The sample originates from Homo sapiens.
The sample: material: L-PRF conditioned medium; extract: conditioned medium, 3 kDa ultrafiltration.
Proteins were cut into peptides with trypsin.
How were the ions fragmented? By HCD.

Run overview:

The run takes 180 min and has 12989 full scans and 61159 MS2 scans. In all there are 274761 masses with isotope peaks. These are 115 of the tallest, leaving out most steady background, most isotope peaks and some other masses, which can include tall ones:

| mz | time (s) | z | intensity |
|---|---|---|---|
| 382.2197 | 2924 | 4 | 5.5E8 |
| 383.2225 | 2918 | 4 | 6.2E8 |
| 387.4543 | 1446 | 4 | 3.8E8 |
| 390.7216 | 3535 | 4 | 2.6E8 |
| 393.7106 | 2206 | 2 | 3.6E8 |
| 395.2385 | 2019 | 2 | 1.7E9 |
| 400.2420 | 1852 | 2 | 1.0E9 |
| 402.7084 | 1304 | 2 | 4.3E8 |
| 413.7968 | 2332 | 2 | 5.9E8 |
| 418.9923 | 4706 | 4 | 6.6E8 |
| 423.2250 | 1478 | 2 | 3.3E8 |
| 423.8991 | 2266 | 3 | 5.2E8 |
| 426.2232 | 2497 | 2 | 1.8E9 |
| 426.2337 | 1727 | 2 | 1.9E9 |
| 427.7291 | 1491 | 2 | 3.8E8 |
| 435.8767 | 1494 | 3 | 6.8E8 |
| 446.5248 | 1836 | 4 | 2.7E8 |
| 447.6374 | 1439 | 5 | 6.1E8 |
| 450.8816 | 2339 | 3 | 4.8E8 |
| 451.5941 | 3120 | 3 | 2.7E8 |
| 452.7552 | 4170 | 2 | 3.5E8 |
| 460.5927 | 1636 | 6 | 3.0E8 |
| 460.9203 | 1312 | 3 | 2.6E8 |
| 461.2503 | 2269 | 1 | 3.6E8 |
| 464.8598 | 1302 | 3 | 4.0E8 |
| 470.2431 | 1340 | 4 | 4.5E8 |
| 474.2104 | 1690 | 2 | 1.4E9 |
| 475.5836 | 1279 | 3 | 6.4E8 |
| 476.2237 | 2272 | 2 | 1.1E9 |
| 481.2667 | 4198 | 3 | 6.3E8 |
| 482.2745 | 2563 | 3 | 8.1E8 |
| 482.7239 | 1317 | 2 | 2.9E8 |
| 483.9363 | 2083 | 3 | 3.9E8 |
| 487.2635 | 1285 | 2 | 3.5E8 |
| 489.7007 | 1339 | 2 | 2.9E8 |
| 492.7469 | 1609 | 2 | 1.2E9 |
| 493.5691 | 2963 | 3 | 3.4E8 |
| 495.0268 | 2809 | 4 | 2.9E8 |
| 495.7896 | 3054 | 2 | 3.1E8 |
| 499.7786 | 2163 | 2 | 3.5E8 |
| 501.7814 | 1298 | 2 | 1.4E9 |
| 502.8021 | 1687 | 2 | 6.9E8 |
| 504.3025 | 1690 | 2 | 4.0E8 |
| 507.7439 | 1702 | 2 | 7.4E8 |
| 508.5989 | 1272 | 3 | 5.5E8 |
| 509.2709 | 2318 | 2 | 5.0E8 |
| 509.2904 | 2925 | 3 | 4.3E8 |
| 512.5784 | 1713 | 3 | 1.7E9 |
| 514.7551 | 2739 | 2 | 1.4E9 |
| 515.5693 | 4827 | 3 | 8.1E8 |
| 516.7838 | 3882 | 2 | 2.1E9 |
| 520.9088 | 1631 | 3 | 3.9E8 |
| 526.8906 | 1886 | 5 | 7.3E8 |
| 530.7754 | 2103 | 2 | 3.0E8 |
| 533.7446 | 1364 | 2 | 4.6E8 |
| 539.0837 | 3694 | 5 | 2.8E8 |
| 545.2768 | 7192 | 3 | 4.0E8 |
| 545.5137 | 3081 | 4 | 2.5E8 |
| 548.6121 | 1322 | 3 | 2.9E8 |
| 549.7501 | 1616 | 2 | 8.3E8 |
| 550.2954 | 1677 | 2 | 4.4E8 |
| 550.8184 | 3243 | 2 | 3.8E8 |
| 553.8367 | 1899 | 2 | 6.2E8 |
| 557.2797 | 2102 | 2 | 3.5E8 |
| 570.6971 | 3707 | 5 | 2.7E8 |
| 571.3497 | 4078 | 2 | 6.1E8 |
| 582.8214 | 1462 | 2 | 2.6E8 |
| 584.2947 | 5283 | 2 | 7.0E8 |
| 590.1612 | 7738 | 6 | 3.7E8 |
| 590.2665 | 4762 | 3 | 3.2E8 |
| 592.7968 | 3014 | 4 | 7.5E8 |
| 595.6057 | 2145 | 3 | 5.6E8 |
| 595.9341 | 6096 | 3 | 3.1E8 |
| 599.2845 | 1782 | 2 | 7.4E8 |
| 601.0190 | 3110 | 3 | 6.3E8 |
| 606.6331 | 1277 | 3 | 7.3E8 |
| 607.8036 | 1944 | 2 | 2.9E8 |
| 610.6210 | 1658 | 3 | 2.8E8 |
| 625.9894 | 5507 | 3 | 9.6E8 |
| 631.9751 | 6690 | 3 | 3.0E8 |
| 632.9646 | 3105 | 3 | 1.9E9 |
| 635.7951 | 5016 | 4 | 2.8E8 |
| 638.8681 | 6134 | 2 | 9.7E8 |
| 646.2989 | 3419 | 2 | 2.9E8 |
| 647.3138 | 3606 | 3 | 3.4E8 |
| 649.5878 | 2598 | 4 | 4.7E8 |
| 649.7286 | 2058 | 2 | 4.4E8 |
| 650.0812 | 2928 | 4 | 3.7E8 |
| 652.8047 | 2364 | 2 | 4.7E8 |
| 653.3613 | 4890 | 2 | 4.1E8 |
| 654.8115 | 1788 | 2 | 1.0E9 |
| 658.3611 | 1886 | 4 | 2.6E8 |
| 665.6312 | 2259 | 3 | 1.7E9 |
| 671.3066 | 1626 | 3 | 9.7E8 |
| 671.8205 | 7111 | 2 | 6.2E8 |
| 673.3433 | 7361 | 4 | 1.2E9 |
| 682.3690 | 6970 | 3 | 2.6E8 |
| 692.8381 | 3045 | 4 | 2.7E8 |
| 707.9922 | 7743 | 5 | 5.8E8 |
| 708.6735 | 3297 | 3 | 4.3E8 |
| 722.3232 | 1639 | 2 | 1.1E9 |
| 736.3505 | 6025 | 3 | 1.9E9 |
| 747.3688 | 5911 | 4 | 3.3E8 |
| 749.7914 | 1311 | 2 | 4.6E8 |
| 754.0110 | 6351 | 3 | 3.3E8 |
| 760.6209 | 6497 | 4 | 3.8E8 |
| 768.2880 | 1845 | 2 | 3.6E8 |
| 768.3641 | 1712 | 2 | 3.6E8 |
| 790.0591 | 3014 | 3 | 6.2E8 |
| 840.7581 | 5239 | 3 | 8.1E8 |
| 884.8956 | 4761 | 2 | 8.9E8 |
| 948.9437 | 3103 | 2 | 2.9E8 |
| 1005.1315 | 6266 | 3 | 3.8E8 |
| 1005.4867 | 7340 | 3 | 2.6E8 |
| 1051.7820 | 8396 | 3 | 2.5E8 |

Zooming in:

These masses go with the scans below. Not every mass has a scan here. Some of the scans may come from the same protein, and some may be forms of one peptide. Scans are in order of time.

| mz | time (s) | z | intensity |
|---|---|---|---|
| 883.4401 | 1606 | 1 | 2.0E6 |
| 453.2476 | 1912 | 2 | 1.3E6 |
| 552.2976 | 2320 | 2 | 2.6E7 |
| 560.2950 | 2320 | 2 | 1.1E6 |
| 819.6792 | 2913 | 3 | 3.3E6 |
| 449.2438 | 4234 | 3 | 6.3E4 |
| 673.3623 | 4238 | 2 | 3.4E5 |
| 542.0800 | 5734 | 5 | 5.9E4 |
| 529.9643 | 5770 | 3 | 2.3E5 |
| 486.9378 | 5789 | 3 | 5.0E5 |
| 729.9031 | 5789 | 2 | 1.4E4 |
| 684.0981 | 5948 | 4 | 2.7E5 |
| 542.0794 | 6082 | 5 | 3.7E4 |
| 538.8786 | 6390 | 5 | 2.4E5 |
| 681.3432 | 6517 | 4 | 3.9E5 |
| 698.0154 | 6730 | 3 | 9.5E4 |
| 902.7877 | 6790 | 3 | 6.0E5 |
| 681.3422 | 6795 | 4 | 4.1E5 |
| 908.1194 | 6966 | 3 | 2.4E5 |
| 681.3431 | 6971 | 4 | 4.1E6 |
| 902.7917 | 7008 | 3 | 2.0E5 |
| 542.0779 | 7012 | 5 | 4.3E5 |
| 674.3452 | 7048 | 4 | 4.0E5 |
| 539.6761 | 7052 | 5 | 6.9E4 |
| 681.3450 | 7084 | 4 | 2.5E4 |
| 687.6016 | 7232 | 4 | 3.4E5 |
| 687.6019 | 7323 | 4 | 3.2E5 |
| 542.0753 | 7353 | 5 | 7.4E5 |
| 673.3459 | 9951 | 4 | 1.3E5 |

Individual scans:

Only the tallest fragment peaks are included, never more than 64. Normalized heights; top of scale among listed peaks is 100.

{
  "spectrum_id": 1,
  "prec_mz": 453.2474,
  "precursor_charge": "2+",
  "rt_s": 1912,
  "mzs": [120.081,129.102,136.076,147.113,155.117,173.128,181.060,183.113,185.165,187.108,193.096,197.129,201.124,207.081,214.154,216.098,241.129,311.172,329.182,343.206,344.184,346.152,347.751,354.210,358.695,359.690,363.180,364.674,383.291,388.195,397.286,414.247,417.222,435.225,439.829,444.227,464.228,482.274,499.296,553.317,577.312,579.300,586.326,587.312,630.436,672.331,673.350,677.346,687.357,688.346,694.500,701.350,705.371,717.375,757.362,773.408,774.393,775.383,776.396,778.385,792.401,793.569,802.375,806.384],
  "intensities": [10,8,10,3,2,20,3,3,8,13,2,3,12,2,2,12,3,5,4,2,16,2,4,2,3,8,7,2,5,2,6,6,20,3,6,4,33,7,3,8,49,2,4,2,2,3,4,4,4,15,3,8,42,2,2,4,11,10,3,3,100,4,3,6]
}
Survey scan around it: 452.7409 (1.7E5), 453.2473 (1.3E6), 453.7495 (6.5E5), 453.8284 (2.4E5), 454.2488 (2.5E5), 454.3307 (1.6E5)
Fragment annotation: y7 792.40 | y5 577.31 | y6 705.37 | y4 464.23 | a2 173.13 | y6-H2O^2 344.18 | y6-NH3 688.35 | b2 201.12 | internal-SQ 216.10 | y7-H2O 774.39 | y7-NH3 775.38 | y3 363.18 | b3-H2O 311.17 | y6-H2O 687.36 | b3 329.18 | b2-H2O 183.11 | internal-QLTR 499.30 | y7-NH3^2 388.20 | y3-NH3 346.15 | y2 207.08
Leading candidate: ISQLTRMG
Confidence: near certain, 99%
From: Fibrinogen beta chain (FGB, P02675)

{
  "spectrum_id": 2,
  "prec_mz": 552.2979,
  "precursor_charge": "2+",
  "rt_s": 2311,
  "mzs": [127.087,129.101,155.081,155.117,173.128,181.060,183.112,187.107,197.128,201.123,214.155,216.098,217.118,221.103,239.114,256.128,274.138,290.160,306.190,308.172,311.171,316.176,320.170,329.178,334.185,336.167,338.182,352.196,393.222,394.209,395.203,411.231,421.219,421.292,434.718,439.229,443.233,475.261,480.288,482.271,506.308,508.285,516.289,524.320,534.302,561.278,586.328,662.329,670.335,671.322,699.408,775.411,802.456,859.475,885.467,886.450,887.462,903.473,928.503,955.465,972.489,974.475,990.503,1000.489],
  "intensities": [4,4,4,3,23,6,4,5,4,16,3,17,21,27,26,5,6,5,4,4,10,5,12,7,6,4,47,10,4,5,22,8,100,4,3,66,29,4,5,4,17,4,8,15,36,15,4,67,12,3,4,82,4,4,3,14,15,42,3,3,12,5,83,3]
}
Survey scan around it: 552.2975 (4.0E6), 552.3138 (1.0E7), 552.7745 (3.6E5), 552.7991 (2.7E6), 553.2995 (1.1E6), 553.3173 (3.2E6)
Against scan 1, this peptide measures about 198.10 Da heavier. Shared peaks include that scan's b2 and b3. Moved by the same mass: that scan's y3 to 561.28 (y5 here), y4 to 662.33 (y6 here), y5 to 775.41 (y7 here), y6 to 903.47 (y8 here), y7 to 990.50 (y9 here).
Fragment annotation: y9 990.50 | y7 775.41 | y6 662.33 | y8 903.47 | y8-H2O^2 443.23 | a2 173.13 | y2 217.12 | internal-SQ 216.10 | b2 201.12 | b8 887.46 | y5 561.28 | y8-NH3 886.45 | y9-H2O 972.49 | b3-H2O 311.17 | b3 329.18 | y3 274.14 | y3-H2O 256.13 | internal-GP 155.08 | b6 699.41 | b2-H2O 183.11 | internal-GP-CO 127.09 | a8 859.48 | y8-H2O 885.47
Leading candidate: ISQLTRMGPT
Confidence: near certain, 99%
From: Fibrinogen beta chain (FGB, P02675)

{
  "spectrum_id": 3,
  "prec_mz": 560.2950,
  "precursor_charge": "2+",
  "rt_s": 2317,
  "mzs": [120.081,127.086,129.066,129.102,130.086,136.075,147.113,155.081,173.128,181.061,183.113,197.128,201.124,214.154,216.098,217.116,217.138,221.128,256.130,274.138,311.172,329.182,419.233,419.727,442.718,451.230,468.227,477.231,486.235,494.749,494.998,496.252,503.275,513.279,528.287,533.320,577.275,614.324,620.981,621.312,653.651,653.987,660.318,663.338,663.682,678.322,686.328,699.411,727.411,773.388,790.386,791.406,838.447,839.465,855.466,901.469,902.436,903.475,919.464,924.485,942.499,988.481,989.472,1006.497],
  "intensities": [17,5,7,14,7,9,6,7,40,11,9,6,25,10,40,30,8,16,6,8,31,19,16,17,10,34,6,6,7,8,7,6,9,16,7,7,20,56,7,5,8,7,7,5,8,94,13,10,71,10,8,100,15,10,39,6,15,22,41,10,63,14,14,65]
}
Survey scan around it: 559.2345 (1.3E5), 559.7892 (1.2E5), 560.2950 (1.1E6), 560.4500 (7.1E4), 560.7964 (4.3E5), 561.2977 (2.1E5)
Relative to scan 2, the neutral mass is about 15.99 Da heavier. Shared peaks include that scan's b2, b3, b6, y2 and y3. Shifted by that mass: that scan's b8 to 903.48, y5 to 577.28, y6 to 678.32, y7 to 791.41, y8 to 919.46.
Fragment annotation: y7 791.41 | y6 678.32 | y7-CH4SO 727.41 | y9 1006.50 | y9-CH4SO 942.50 | y6-CH4SO 614.32 | y8 919.46 | internal-SQ 216.10 | a2 173.13 | y8-CH4SO 855.47 | y8-H2O^2 451.23 | b3-H2O 311.17 | y2 217.12 | b2 201.12 | b8 903.48 | y5 577.28 | b3 329.18 | y5-CH4SO 513.28 | y8-NH3 902.44 | y9-NH3 989.47 | y9-H2O 988.48 | b6 699.41 | y7-H2O 773.39 | b2-H2O 183.11 | y9-H2O^2 494.75 | y3 274.14 | internal-GP 155.08 | y6-H2O 660.32 | y3-H2O 256.13 | y8-H2O 901.47 | internal-GP-CO 127.09
Leading candidate: ISQLTRM(ox)GPT
Confidence: near certain, 99%
From: Fibrinogen beta chain (FGB, P02675)

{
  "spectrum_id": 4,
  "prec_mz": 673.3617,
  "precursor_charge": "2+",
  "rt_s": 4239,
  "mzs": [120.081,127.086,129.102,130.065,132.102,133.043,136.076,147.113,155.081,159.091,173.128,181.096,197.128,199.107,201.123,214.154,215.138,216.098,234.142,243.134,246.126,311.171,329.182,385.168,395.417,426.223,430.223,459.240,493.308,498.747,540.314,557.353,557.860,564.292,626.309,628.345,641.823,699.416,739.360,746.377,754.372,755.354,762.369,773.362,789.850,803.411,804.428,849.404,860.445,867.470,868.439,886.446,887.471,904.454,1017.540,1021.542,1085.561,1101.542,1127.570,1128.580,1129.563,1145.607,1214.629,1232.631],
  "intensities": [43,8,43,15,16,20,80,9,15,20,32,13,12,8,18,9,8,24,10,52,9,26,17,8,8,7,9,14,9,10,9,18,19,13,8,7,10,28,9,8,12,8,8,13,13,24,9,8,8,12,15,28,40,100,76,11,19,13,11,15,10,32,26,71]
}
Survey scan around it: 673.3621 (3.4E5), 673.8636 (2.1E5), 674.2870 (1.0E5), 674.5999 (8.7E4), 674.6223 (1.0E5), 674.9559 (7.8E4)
Relative to scan 2, this peptide measures about 242.13 Da heavier. Recurring here: scan 2's b2, b3, b6 and b8. Moved by the same mass: that scan's y2 to 459.24 (y4 here), y5 to 803.41 (y7 here), y6 to 904.45 (y8 here), y7 to 1017.54 (y9 here), y8 to 1145.61 (y10 here).
Fragment annotation: y8 904.45 | y9 1017.54 | y11 1232.63 | y2-H2O 243.13 | b8 887.47 | y10 1145.61 | a2 173.13 | y8-H2O 886.45 | b6 699.42 | b3-H2O 311.17 | b11 1214.63 | y7 803.41 | internal-SQ 216.10 | b2 201.12 | b3 329.18 | y1 132.10 | y10-NH3 1128.58 | internal-GP 155.08 | y4 459.24 | internal-PT-H2O 181.10 | y10-H2O^2 564.29 | internal-LT-H2O 197.13 | internal-PT 199.11 | internal-GP-CO 127.09 | internal-LT 215.14
Leading candidate: ISQLTRMGPTEL
Confidence: near certain, 99%
From: Fibrinogen beta chain (FGB, P02675)

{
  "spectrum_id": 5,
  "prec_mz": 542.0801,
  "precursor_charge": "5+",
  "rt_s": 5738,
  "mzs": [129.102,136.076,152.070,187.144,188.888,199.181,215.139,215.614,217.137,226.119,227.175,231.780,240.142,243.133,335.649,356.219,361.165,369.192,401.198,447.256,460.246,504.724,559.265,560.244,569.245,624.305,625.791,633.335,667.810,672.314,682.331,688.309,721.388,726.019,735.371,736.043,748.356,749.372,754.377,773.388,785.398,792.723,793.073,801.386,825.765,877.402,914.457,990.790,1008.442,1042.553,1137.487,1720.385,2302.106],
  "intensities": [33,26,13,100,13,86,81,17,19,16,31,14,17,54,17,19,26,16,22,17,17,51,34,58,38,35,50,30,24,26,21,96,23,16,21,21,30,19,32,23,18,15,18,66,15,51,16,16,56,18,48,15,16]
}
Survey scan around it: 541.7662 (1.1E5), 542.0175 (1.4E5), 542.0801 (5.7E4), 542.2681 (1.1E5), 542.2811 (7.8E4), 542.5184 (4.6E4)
Fragment annotation: y9-H2O^2 560.24 | y8 1008.44 | y8^2 504.72 | y7 877.40 | y10^2 625.79 | y9 1137.49 | y9^2 569.25 | y1-H2O 129.10 | y5 633.34 | y6 748.36 | internal-RM(ox)G 361.17 | y11^2 682.33 | internal-ELL 356.22 | y4 447.26
Leading candidate: ISQLTRM(ox)GPTELLIEMEDWKGDK
Confidence: very likely, 90%
From: Fibrinogen beta chain (FGB, P02675)

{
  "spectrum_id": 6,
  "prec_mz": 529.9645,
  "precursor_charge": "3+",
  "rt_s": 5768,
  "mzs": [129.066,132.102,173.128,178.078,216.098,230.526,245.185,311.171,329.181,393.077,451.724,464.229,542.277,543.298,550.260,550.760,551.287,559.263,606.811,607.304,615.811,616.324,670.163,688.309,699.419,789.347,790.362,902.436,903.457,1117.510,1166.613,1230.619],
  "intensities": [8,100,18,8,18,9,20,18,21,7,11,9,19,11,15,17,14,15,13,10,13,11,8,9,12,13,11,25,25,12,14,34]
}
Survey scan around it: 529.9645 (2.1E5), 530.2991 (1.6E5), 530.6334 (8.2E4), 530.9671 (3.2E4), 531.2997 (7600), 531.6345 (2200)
Against scan 3, the neutral mass is about 468.30 Da heavier. The peaks in common include scan 3's b3, b6 and b8.
Fragment annotation: y1 132.10 | b11 1230.62 | b8 903.46 | b3 329.18 | y2 245.19 | b10-H2O^2 542.28 | b3-H2O 311.17 | a2 173.13 | internal-SQ 216.10 | b11-CH4SO 1166.61 | b10^2 551.29 | b11^2 615.81 | b11-H2O^2 606.81 | b6 699.42 | b11-NH3^2 607.30
Leading candidate: ISQLTRM(ox)GPTELLI
Confidence: near certain, 98%
From: Fibrinogen beta chain (FGB, P02675)

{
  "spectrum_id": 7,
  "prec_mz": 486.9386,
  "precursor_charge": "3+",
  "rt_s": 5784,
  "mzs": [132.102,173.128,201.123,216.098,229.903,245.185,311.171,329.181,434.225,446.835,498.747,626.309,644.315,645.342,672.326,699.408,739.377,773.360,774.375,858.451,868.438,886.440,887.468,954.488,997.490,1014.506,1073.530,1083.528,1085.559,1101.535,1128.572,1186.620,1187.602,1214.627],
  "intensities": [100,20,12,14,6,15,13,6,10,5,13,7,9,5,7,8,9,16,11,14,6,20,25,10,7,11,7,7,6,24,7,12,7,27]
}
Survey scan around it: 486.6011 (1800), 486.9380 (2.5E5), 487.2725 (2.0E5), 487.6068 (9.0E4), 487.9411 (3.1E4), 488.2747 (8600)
Against scan 4, this peptide measures about 113.09 Da heavier. The peaks in common include scan 4's b2, b3, b6, b8, b11 and y1.
Fragment annotation: y1 132.10 | b11 1214.63 | b8 887.47 | a2 173.13 | y2 245.19 | internal-SQ 216.10 | b3-H2O 311.17 | b2 201.12 | a11 1186.62 | b6 699.41 | b10 1085.56 | b3 329.18
Leading candidate: ISQLTRMGPTELL
Confidence: near certain, 99%
From: Fibrinogen beta chain (FGB, P02675)

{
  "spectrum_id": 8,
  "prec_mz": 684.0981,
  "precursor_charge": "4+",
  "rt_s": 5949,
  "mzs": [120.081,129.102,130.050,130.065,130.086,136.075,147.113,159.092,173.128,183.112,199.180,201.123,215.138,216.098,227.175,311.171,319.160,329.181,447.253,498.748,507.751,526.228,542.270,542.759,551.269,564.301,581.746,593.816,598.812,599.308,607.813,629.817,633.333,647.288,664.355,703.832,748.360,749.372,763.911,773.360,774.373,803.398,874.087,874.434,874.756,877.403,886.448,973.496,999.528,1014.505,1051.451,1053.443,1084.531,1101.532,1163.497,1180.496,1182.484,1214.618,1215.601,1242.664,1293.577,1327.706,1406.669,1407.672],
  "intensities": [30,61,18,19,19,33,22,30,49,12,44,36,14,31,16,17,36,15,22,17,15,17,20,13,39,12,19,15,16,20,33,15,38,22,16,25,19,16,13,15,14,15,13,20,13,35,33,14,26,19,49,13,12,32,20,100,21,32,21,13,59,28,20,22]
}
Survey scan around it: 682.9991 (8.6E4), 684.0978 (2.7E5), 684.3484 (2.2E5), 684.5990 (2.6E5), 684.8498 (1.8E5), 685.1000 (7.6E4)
Fragment annotation: no assignments
Leading candidate: not identified

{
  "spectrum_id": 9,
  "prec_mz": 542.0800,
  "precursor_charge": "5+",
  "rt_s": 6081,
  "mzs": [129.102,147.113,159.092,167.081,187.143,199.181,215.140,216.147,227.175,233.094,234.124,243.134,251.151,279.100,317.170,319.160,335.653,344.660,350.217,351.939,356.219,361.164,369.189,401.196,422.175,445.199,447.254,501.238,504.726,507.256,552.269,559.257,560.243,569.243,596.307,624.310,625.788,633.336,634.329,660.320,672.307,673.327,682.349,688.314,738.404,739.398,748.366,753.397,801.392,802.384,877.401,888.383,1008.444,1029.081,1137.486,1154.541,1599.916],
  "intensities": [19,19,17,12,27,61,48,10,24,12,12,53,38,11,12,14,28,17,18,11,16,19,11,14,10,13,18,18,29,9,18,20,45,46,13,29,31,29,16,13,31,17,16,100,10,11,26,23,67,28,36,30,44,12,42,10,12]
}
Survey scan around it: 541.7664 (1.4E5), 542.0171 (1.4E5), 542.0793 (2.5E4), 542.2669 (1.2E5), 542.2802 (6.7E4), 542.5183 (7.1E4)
Same precursor as scan 5, but 6 min later. Recurring here: that scan's y5, y6, y7, y8, y8^2, y9, y9^2 and y10^2.
Fragment annotation: y9^2 569.24 | y9-H2O^2 560.24 | y8 1008.44 | y9 1137.49 | y7 877.40 | y10^2 625.79 | y8^2 504.73 | y5 633.34 | y6 748.37 | y1 147.11 | internal-RM(ox)G 361.16 | y1-H2O 129.10 | y4 447.25 | y11-H2O^2 673.33 | imm. W 159.09 | internal-ELL 356.22 | y3 319.16 | y5^2 317.17
Leading candidate: ISQLTRM(ox)GPTELLIEMEDWKGDK
Confidence: very likely, 90%
From: Fibrinogen beta chain (FGB, P02675)

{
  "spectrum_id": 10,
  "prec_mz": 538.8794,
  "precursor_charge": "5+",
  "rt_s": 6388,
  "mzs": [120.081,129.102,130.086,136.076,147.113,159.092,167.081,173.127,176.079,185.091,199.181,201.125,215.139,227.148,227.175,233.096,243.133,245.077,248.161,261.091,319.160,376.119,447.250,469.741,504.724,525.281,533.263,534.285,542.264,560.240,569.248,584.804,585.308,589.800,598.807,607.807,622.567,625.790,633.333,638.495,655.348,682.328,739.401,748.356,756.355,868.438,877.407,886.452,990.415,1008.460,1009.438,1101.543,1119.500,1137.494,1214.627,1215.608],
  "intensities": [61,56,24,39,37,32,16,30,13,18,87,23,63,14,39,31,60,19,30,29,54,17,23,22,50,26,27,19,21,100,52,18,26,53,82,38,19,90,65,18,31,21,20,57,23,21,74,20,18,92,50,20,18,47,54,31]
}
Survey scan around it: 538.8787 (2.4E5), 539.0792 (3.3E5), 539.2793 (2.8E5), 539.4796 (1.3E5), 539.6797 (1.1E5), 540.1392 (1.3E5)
Relative to scan 9, this peptide measures about 16.00 Da lighter. Shared peaks include scan 9's y5, y6, y7, y8, y8^2, y9, y9^2 and y10^2.
Fragment annotation: y9-H2O^2 560.24 | y8 1008.46 | y10^2 625.79 | internal-LL-CO 199.18 | b11-H2O^2 598.81 | y7 877.41 | y5 633.33 | internal-LT 215.14 | internal-EL 243.13 | y6 748.36 | y1-H2O 129.10 | y3 319.16 | b11 1214.63 | y9^2 569.25 | y8^2 504.72 | y9 1137.49 | internal-LL 227.18 | b11^2 607.81 | y1 147.11 | imm. W 159.09 | b12-H2O^2 655.35 | internal-EM-CO 233.10 | a2 173.13 | internal-EM 261.09 | y1-NH3 130.09 | y4 447.25 | b2 201.13 | y11^2 682.33 | internal-ED 245.08 | b10-H2O^2 534.29 | internal-MED 376.12
Leading candidate: ISQLTRMGPTELLIEMEDWKGDK
Confidence: near certain, 99%
From: Fibrinogen beta chain (FGB, P02675)

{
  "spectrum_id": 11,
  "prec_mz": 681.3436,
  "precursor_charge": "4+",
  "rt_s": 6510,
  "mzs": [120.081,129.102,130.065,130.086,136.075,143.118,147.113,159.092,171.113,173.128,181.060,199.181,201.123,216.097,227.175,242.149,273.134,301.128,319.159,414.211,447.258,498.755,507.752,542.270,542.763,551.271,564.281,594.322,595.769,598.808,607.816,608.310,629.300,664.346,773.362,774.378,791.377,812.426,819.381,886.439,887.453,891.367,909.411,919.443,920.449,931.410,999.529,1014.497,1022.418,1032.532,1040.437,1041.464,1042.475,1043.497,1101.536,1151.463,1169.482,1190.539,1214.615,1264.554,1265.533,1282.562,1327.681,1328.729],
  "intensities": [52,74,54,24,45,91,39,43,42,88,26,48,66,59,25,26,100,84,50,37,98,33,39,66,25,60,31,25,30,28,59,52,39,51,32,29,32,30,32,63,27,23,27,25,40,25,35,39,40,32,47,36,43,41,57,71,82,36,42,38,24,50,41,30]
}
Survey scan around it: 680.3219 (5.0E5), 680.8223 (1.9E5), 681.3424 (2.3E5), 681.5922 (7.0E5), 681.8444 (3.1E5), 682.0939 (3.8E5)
Compared with scan 10, the neutral mass is about 31.98 Da heavier. Recurring here: scan 10's b2, b11, b11^2, y1, y3 and y4. Shifted by that mass: scan 10's y7 to 909.41, y8 to 1040.44, y9 to 1169.48.
Fragment annotation: y4 447.26 | a2 173.13 | y9 1169.48 | y1-H2O 129.10 | y9-H2O 1151.46 | b2 201.12 | b11^2 607.82 | b12^2 664.35 | y10 1282.56 | y3 319.16 | y8 1040.44 | imm. W 159.09 | b11 1214.62 | b12 1327.68 | y8-H2O 1022.42 | y1 147.11 | y10-H2O 1264.55 | y13^2 819.38 | b11-H2O^2 598.81 | y7 909.41 | y10-NH3 1265.53 | y1-NH3 130.09 | y7-H2O 891.37
Leading candidate: ISQLTRMGPTELLIEMEDW(diox)KGDK
Confidence: likely, 80%
From: Fibrinogen beta chain (FGB, P02675), if the peptide is right

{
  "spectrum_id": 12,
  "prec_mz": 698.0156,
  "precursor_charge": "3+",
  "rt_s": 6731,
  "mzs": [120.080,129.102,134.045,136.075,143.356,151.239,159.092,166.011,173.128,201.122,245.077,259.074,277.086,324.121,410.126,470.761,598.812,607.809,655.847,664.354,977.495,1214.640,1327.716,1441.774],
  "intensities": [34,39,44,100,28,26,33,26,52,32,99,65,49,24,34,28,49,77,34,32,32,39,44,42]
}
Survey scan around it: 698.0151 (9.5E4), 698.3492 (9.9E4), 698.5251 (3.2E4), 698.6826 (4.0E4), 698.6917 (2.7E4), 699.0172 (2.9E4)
Compared with scan 10, this peptide measures about 598.34 Da lighter. Shared peaks include that scan's b2, b11 and b11^2. Shifted by that mass: scan 10's y8 to 410.13 (y3 here).
Fragment annotation: y2-H2O 245.08 | b11^2 607.81 | internal-EM(ox)-H2O 259.07 | a2 173.13 | internal-EM(ox) 277.09 | b11-H2O^2 598.81 | b12 1327.72 | y1 134.05 | b11 1214.64 | y3 410.13 | b12-NH3^2 655.85 | b12^2 664.35 | b2 201.12
Leading candidate: ISQLTRMGPTELLIEM(ox)ED
Confidence: likely, 80%
From: Fibrinogen beta chain (FGB, P02675), if the peptide is right

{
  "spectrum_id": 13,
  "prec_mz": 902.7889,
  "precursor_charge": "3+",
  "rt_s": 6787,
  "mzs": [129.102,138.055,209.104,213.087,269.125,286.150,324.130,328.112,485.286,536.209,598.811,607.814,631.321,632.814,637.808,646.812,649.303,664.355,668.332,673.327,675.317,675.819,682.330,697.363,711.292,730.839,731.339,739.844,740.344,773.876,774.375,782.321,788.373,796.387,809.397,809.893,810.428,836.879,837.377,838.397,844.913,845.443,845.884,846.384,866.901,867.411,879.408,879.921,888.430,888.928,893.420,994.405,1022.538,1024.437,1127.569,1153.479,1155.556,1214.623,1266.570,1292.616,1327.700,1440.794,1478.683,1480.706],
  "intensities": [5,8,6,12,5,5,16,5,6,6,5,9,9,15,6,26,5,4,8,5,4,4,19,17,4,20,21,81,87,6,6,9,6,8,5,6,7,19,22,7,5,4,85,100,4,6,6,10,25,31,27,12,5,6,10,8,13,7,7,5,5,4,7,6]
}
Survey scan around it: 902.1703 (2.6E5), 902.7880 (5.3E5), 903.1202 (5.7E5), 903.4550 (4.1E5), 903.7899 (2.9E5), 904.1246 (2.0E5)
Fragment annotation: y6-NH3 731.34 | b11^2 607.81 | y9 1153.48 | y10 1266.57 | b11 1214.62 | y8 1024.44 | y1-H2O 129.10 | b12 1327.70 | b11-H2O^2 598.81 | b13 1440.79 | b12^2 664.36
Leading candidate: ISQLTRMGPTELLIEM(ox)EDWKGDK
Confidence: long shot, 25%
Alternative assignments: ISQLTRMGPTELLIEMEDW(ox)KGDK, long shot, 10%
From: Fibrinogen beta chain (FGB, P02675), if the peptide is right

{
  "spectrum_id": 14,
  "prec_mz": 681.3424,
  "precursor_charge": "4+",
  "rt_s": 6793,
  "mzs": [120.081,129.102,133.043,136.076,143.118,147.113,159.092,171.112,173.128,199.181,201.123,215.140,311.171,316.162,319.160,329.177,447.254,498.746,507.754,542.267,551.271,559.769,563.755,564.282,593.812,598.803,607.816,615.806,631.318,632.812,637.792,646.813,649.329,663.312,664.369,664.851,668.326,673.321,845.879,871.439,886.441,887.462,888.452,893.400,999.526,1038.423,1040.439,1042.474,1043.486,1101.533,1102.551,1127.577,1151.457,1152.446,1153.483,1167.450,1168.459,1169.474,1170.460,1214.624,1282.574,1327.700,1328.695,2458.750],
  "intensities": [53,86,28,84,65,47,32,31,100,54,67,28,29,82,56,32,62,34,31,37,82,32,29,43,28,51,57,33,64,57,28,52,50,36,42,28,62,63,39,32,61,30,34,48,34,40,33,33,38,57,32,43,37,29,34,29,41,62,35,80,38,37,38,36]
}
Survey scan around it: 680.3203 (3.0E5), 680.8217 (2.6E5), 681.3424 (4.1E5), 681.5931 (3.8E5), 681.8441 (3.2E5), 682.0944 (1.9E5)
Relative to scan 9, this peptide measures about 15.98 Da heavier. Shared peaks include that scan's y1, y3 and y4. Moved by the same mass: that scan's y5 to 649.33.
Fragment annotation: a2 173.13 | y1-H2O 129.10 | y5-H2O^2 316.16 | b11 1214.62 | b2 201.12 | y5-H2O 631.32 | y4 447.25 | y9 1169.47 | b11^2 607.82 | y3 319.16 | b11-H2O^2 598.80 | y5 649.33 | y7 893.40 | y1 147.11 | b12 M+1 1328.70 | y10 1282.57 | y9-H2O 1151.46 | b12 1327.70 | y8 1040.44 | b3 329.18 | imm. W 159.09 | b8 887.46 | b3-H2O 311.17 | y9-NH3 1152.45
Leading candidate: ISQLTRMGPTELLIEM(ox)EDW(ox)KGDK
Confidence: very likely, 90%
From: Fibrinogen beta chain (FGB, P02675)

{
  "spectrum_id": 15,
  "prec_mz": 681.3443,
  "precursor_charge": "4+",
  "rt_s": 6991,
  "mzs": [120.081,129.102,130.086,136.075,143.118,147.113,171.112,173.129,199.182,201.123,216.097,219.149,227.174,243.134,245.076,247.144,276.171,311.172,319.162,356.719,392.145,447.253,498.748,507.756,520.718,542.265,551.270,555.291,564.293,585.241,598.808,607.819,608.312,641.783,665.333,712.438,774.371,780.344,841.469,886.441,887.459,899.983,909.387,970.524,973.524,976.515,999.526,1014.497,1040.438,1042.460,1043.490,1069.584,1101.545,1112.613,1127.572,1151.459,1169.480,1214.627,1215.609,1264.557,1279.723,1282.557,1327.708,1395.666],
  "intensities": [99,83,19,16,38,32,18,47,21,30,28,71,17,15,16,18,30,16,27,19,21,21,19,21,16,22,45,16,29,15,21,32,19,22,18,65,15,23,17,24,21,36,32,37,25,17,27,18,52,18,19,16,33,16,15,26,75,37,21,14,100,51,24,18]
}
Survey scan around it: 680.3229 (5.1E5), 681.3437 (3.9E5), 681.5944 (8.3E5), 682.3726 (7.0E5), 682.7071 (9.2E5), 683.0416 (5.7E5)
Compared with scan 10, this peptide measures about 31.99 Da heavier. Recurring here: that scan's b2, b11, b11^2, y1, y3 and y4. Shifted by that mass, divided by the ion's charge: scan 10's y5 to 665.33, y6 to 780.34, y7 to 909.39, y8 to 1040.44, y8^2 to 520.72.
Fragment annotation: y1-H2O 129.10 | y9 1169.48 | y8 1040.44 | y10 1282.56 | a2 173.13 | b11 1214.63 | y7 909.39 | b11^2 607.82 | y1 147.11 | b2 201.12 | y3 319.16 | y9-H2O 1151.46 | b12 1327.71 | y6 780.34 | y10^2 641.78 | y4 447.25 | b11-H2O^2 598.81 | y1-NH3 130.09 | y11 1395.67 | y5 665.33 | y8^2 520.72 | b3-H2O 311.17 | y9^2 585.24 | y10-H2O 1264.56
Leading candidate: ISQLTRMGPTELLIEMEDW(diox)KGDK
Confidence: very likely, 90%
From: Fibrinogen beta chain (FGB, P02675)

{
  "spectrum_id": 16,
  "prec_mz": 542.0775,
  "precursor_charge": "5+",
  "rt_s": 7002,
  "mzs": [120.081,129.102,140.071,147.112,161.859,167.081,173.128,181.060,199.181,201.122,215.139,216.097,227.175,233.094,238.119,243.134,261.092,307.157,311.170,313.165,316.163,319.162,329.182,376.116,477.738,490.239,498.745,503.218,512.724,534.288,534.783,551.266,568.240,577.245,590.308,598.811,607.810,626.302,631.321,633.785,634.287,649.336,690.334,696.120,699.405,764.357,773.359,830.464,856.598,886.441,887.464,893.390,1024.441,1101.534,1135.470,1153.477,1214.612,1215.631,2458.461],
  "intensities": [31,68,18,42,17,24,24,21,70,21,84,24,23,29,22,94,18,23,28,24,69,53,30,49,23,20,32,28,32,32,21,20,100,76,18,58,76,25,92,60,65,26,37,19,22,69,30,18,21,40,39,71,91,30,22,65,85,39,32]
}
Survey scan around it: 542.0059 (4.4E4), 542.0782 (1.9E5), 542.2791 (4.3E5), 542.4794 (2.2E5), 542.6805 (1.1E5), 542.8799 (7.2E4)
Relative to scan 14, this peptide measures about 15.99 Da lighter. The peaks in common include scan 14's b3, b8, b11, b11^2, y1, y3, y5 and y7. Shifted by that mass: that scan's y8 to 1024.44, y9 to 1153.48.
Fragment annotation: y9-H2O^2 568.24 | internal-EL 243.13 | y5-H2O 631.32 | y8 1024.44 | b11 1214.61 | internal-LT 215.14 | b11^2 607.81 | y9^2 577.25 | y7 893.39 | internal-LL-CO 199.18 | y6 764.36 | y5-H2O^2 316.16 | y1-H2O 129.10 | y10^2 M+1 634.29 | y9 1153.48 | y10^2 633.79 | b11-H2O^2 598.81 | y3 319.16 | internal-MED 376.12 | y1 147.11 | b8 887.46 | y11^2 690.33 | b10-H2O^2 534.29 | y8^2 512.72 | b3 329.18 | internal-IEME 503.22 | b3-H2O 311.17 | y5 649.34 | y16^3 626.30 | internal-SQ 216.10 | a2 173.13 | internal-LL 227.18 | b6 699.41 | y9-H2O 1135.47 | b10-NH3^2 534.78 | b2 201.12 | b7 830.46
Leading candidate: ISQLTRMGPTELLIEMEDW(ox)KGDK
Confidence: very likely, 95%
From: Fibrinogen beta chain (FGB, P02675)

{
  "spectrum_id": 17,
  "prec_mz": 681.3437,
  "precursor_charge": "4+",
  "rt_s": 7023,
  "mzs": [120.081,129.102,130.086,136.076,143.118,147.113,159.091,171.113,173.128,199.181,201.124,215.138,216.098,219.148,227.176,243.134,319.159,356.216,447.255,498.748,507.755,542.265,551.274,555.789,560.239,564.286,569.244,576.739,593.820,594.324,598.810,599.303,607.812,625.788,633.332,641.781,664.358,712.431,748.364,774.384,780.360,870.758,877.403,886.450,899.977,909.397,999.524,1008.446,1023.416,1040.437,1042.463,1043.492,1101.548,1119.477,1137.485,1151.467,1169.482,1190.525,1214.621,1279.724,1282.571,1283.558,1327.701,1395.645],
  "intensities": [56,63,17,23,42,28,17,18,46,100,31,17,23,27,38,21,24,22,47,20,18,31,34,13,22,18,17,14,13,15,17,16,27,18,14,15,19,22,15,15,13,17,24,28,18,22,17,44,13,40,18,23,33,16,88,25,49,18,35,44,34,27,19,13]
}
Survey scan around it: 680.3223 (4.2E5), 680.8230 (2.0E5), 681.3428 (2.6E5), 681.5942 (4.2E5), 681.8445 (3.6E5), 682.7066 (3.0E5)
Fragment annotation: y1-H2O 129.10 | y9 1169.48 | y4 447.26 | a2 173.13 | y8 1040.44 | b11 1214.62 | y10 1282.57 | b2 201.12 | y1 147.11 | b11^2 607.81 | y9-H2O 1151.47 | y3 319.16 | y7 877.40 | internal-ELL 356.22 | b12 1327.70 | b12^2 664.36 | b11-H2O^2 598.81 | y1-NH3 130.09 | imm. W 159.09 | b11-NH3^2 599.30 | y10^2 641.78 | y6 748.36 | y5 633.33 | y9-NH3^2 576.74 | y11 1395.65 | y8-NH3 1023.42
Leading candidate: ISQLTRMGPTELLIEM(diox)EDWKGDK
Confidence: long shot, 30%
Alternative assignments: ISQLTRMGPTELLIEMEDW(diox)KGDK, long shot, 25%
From: Fibrinogen beta chain (FGB, P02675), if the peptide is right

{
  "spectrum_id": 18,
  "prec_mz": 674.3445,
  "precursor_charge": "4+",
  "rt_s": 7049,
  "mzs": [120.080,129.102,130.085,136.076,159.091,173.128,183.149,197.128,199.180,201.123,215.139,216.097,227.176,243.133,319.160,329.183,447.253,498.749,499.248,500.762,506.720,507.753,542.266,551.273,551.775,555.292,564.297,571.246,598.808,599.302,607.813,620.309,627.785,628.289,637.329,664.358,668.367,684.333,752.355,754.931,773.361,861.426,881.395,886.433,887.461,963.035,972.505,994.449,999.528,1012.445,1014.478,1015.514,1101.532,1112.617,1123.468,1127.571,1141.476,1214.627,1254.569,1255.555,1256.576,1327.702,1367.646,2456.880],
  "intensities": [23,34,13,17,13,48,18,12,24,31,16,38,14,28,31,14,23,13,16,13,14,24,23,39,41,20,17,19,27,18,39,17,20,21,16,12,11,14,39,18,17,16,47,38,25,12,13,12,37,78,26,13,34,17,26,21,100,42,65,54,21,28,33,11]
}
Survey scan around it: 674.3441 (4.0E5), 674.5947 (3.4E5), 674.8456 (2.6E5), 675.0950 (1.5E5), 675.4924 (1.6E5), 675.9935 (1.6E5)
Relative to scan 10, this peptide measures about 3.99 Da heavier. Shared peaks include that scan's b2, b11, b11^2, y3 and y4. Shifted by that mass, divided by the ion's charge: scan 10's y5 to 637.33, y6 to 752.36, y7 to 881.40, y8 to 1012.45, y8^2 to 506.72.
Fragment annotation: y9 1141.48 | y8 1012.45 | y10 1254.57 | a2 173.13 | y7 881.40 | b11 1214.63 | y6 752.36 | b11^2 607.81 | internal-SQ 216.10 | y1-H2O 129.10 | y11 1367.65 | b2 201.12 | y3 319.16 | b12 1327.70 | internal-EL 243.13 | b11-H2O^2 598.81 | y9-H2O 1123.47 | b8 887.46 | internal-LL-CO 199.18 | y4 447.25 | y10^2 M+1 628.29 | y10^2 627.79 | y9^2 571.25 | b11-NH3^2 599.30 | y5-NH3 620.31 | y5 637.33 | internal-LT 215.14 | y8^2 506.72 | y11^2 684.33 | b3 329.18 | internal-LL 227.18 | imm. W 159.09 | y1-NH3 130.09 | internal-LT-H2O 197.13 | b12^2 664.36 | y8-H2O 994.45
Leading candidate: ISQLTRMGPTELLIEMEDW(kyn)KGDK
Confidence: very likely, 90%
From: Fibrinogen beta chain (FGB, P02675)

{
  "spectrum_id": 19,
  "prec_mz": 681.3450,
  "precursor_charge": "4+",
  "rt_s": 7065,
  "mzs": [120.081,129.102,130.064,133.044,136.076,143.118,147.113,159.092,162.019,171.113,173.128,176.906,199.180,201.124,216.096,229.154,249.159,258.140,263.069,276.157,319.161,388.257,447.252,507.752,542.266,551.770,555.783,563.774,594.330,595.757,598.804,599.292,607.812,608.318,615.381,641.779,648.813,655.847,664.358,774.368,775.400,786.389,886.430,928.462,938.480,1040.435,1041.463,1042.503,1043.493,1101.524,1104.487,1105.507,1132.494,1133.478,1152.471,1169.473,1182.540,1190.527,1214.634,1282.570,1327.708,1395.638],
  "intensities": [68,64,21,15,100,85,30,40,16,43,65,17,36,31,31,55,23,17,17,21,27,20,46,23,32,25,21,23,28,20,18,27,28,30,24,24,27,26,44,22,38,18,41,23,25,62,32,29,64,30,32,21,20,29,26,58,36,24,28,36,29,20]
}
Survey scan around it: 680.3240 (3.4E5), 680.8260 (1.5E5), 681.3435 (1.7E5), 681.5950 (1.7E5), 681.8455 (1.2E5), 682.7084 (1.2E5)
Fragment annotation: a2 173.13 | y1-H2O 129.10 | y8 1040.44 | y9 1169.47 | y4 447.25 | b12^2 664.36 | imm. W 159.09 | y10 1282.57 | b2 201.12 | y1 147.11 | b11^2 M+1 608.32 | b12 1327.71 | b11 1214.63 | b11^2 607.81 | b11-NH3^2 599.29 | y3 319.16 | b12-NH3^2 655.85 | y9-NH3 1152.47 | y10^2 641.78 | y11 1395.64 | b11-H2O^2 598.80
Leading candidate: ISQLTRMGPTELLIEM(ox)EDW(ox)KGDK
Confidence: toss-up, 40%
From: Fibrinogen beta chain (FGB, P02675), if the peptide is right

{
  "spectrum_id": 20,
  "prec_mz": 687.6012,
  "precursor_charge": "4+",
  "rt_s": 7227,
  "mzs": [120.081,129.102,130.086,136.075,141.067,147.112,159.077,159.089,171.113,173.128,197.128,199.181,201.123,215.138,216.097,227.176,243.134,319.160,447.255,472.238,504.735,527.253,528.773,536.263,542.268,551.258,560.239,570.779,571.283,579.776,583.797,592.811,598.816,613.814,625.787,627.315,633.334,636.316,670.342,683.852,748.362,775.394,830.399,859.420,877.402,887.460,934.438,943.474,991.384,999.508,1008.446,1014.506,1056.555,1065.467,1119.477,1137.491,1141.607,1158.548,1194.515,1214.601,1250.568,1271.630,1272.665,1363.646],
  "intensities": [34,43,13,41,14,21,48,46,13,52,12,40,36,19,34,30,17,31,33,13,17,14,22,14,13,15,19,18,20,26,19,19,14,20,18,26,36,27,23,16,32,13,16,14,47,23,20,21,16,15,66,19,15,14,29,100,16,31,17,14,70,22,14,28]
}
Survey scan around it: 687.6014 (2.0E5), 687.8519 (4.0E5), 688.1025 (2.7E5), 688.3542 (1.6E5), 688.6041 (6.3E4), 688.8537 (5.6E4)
Fragment annotation: y9 1137.49 | y10 1250.57 | y8 1008.45 | a2 173.13 | y7 877.40 | imm. W 159.09 | y1-H2O 129.10 | internal-LL-CO 199.18 | b2 201.12 | y5 633.33 | internal-SQ 216.10 | y4 447.26 | y6 748.36 | y3 319.16 | internal-LL 227.18 | y9-H2O 1119.48 | y11 1363.65 | b11^2 636.32 | b11-H2O^2 627.32 | b11 1271.63 | y1 147.11 | y9-H2O^2 560.24 | internal-LT 215.14 | y10^2 625.79 | internal-IE 243.13 | b12-H2O^2 683.85 | y1-NH3 130.09 | internal-LT-H2O 197.13
Leading candidate: ISQLTRMGPTE(cam)LLIEMEDWKGDK
Confidence: toss-up, 40%
Alternative assignments: ISQLTRM(cam)GPTELLIEMEDWKGDK, long shot, 10%
From: Fibrinogen beta chain (FGB, P02675), if the peptide is right

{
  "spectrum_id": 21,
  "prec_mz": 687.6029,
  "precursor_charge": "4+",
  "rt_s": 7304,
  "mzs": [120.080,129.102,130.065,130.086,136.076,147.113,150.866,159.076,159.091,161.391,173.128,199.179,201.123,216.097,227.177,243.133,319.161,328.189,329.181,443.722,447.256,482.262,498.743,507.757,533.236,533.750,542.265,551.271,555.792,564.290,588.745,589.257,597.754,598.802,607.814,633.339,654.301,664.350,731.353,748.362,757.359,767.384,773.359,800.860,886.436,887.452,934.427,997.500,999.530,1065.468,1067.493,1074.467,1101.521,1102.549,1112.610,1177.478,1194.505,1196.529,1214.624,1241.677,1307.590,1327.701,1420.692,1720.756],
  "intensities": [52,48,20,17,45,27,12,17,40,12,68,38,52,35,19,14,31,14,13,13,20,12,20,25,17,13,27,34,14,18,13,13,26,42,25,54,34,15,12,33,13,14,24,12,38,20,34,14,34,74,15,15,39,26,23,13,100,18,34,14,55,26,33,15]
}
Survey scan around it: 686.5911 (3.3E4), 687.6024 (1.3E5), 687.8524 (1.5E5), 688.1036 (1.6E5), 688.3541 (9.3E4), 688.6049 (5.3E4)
Against scan 10, the neutral mass is about 57.02 Da heavier. Shared peaks include scan 10's b2, b11, b11^2, y1, y3, y4, y5 and y6. Moved by the same mass, divided by the ion's charge: that scan's y7 to 934.43, y8 to 1065.47, y8^2 to 533.24, y9 to 1194.51, y9^2 to 597.75.
Fragment annotation: y9 1194.51 | y8 1065.47 | a2 173.13 | y10 1307.59 | y5 633.34 | b2 201.12 | y1-H2O 129.10 | b11-H2O^2 598.80 | imm. W 159.09 | internal-LL-CO 199.18 | internal-SQ 216.10 | y10^2 654.30 | b11 1214.62 | y7 934.43 | y6 748.36 | y3 319.16 | y1 147.11 | b12 1327.70 | y9^2 597.75 | b11^2 607.81 | y4 447.26 | internal-LL 227.18 | y8^2 533.24 | y1-NH3 130.09 | b12^2 664.35 | internal-EL 243.13 | y12^2 767.38 | b3 329.18 | y9-NH3 1177.48
Leading candidate: ISQLTRMGPTELLIEME(cam)DWKGDK
Confidence: very likely, 85%
From: Fibrinogen beta chain (FGB, P02675)

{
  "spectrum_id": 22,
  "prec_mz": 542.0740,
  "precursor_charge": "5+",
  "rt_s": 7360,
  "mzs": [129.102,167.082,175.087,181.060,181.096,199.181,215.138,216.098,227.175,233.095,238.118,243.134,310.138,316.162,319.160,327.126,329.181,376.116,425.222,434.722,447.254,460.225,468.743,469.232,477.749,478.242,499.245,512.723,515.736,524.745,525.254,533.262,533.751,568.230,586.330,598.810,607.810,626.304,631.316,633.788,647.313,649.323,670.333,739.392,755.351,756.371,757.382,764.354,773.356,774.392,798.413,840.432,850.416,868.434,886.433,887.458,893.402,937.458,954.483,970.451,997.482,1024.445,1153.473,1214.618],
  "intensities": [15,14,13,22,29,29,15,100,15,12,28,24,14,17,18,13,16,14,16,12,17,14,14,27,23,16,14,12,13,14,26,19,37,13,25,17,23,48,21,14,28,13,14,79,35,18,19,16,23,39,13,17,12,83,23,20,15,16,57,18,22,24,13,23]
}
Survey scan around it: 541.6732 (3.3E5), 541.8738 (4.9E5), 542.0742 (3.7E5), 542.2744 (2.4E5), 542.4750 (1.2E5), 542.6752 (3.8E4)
Same precursor as scan 16, but 6 min later. The peaks in common include scan 16's y5, y6, y7, y8, y8^2, y9, y10^2 and y16^3.
Fragment annotation: y16^3 626.30 | y8 1024.45 | b11 1214.62 | b11^2 607.81 | y5-H2O 631.32 | y3 319.16 | y5-H2O^2 316.16 | y4 447.25 | b11-H2O^2 598.81 | b3 329.18 | y6 764.35 | y1-H2O 129.10 | y7 893.40 | y10^2 633.79 | internal-MED 376.12 | y5 649.32 | y9 1153.47 | y8^2 512.72
Leading candidate: ISQLTRMGPTELLIEMEDW(ox)KGDK
Confidence: very likely, 90%
From: Fibrinogen beta chain (FGB, P02675)

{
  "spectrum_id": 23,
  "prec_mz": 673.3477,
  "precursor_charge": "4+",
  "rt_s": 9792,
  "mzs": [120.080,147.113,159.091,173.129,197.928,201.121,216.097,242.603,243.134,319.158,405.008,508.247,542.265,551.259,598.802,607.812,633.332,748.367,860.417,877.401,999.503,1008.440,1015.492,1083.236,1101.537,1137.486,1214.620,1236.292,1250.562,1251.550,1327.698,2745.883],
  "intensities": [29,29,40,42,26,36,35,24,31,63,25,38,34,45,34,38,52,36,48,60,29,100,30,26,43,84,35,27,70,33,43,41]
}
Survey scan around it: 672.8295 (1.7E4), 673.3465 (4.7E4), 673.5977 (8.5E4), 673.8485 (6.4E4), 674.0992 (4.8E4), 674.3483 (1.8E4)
The same neutral mass as scan 10, at another charge, but 57 min later. Shared peaks include that scan's b11^2, y1, y3, y5, y6, y7, y8 and y9.
Fragment annotation: y8 1008.44 | y9 1137.49 | y10 1250.56 | y3 319.16 | y7 877.40 | y5 633.33 | b12 1327.70 | a2 173.13 | imm. W 159.09 | b11^2 607.81 | y6 748.37 | b2 201.12 | internal-SQ 216.10 | b11 1214.62 | b11-H2O^2 598.80 | internal-EL 243.13 | y1 147.11
Leading candidate: ISQLTRMGPTELLIEMEDWKGDK
Confidence: near certain, 99%
From: Fibrinogen beta chain (FGB, P02675)

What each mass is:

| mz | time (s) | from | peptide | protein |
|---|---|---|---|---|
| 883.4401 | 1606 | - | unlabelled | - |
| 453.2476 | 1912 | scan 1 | ISQLTRMG | FGB |
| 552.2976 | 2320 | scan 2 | ISQLTRMGPT | FGB |
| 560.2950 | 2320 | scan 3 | ISQLTRM(ox)GPT | FGB |
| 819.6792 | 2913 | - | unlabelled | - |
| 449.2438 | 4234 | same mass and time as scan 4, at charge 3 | ISQLTRMGPTEL | FGB |
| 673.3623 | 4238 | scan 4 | ISQLTRMGPTEL | FGB |
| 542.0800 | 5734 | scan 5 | ISQLTRM(ox)GPTELLIEMEDWKGDK | FGB |
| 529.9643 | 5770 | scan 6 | ISQLTRM(ox)GPTELLI | FGB |
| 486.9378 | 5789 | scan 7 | ISQLTRMGPTELL | FGB |
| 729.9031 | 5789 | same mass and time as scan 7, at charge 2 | ISQLTRMGPTELL | FGB |
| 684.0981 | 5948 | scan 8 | unlabelled | - |
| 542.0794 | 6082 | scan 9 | ISQLTRM(ox)GPTELLIEMEDWKGDK | FGB |
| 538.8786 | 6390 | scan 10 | ISQLTRMGPTELLIEMEDWKGDK | FGB |
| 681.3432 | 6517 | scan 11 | ISQLTRMGPTELLIEMEDW(diox)KGDK (uncertain) | FGB, if the peptide is right |
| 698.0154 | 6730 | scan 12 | ISQLTRMGPTELLIEM(ox)ED (uncertain) | FGB, if the peptide is right |
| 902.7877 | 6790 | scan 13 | ISQLTRMGPTELLIEM(ox)EDWKGDK (only a guess) | FGB, if the peptide is right |
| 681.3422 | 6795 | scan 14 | ISQLTRMGPTELLIEM(ox)EDW(ox)KGDK | FGB |
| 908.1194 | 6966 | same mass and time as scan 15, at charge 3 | ISQLTRMGPTELLIEMEDW(diox)KGDK | FGB |
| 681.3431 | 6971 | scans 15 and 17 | ISQLTRMGPTELLIEMEDW(diox)KGDK | FGB |
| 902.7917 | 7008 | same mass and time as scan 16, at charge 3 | ISQLTRMGPTELLIEMEDW(ox)KGDK | FGB |
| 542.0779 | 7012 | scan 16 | ISQLTRMGPTELLIEMEDW(ox)KGDK | FGB |
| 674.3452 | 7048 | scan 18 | ISQLTRMGPTELLIEMEDW(kyn)KGDK | FGB |
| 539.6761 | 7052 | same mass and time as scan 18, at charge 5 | ISQLTRMGPTELLIEMEDW(kyn)KGDK | FGB |
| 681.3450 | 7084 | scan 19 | ISQLTRMGPTELLIEM(ox)EDW(ox)KGDK (only a guess) | FGB, if the peptide is right |
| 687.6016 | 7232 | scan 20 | ISQLTRMGPTE(cam)LLIEMEDWKGDK (only a guess) | FGB, if the peptide is right |
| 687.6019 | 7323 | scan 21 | ISQLTRMGPTELLIEME(cam)DWKGDK | FGB |
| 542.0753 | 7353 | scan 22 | ISQLTRMGPTELLIEMEDW(ox)KGDK | FGB |
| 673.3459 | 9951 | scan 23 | ISQLTRMGPTELLIEMEDWKGDK | FGB |

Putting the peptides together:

- Scans 1, 2, 3, 4, 5, 6, 7, 9, 10, 14, 15, 16, 18, 21, 22 and 23: 6 peptides of Fibrinogen beta chain (FGB, P02675). These scans cover residues 329-351 of its 491 residues. Scans 11, 12, 13, 17, 19 and 20 may belong here too.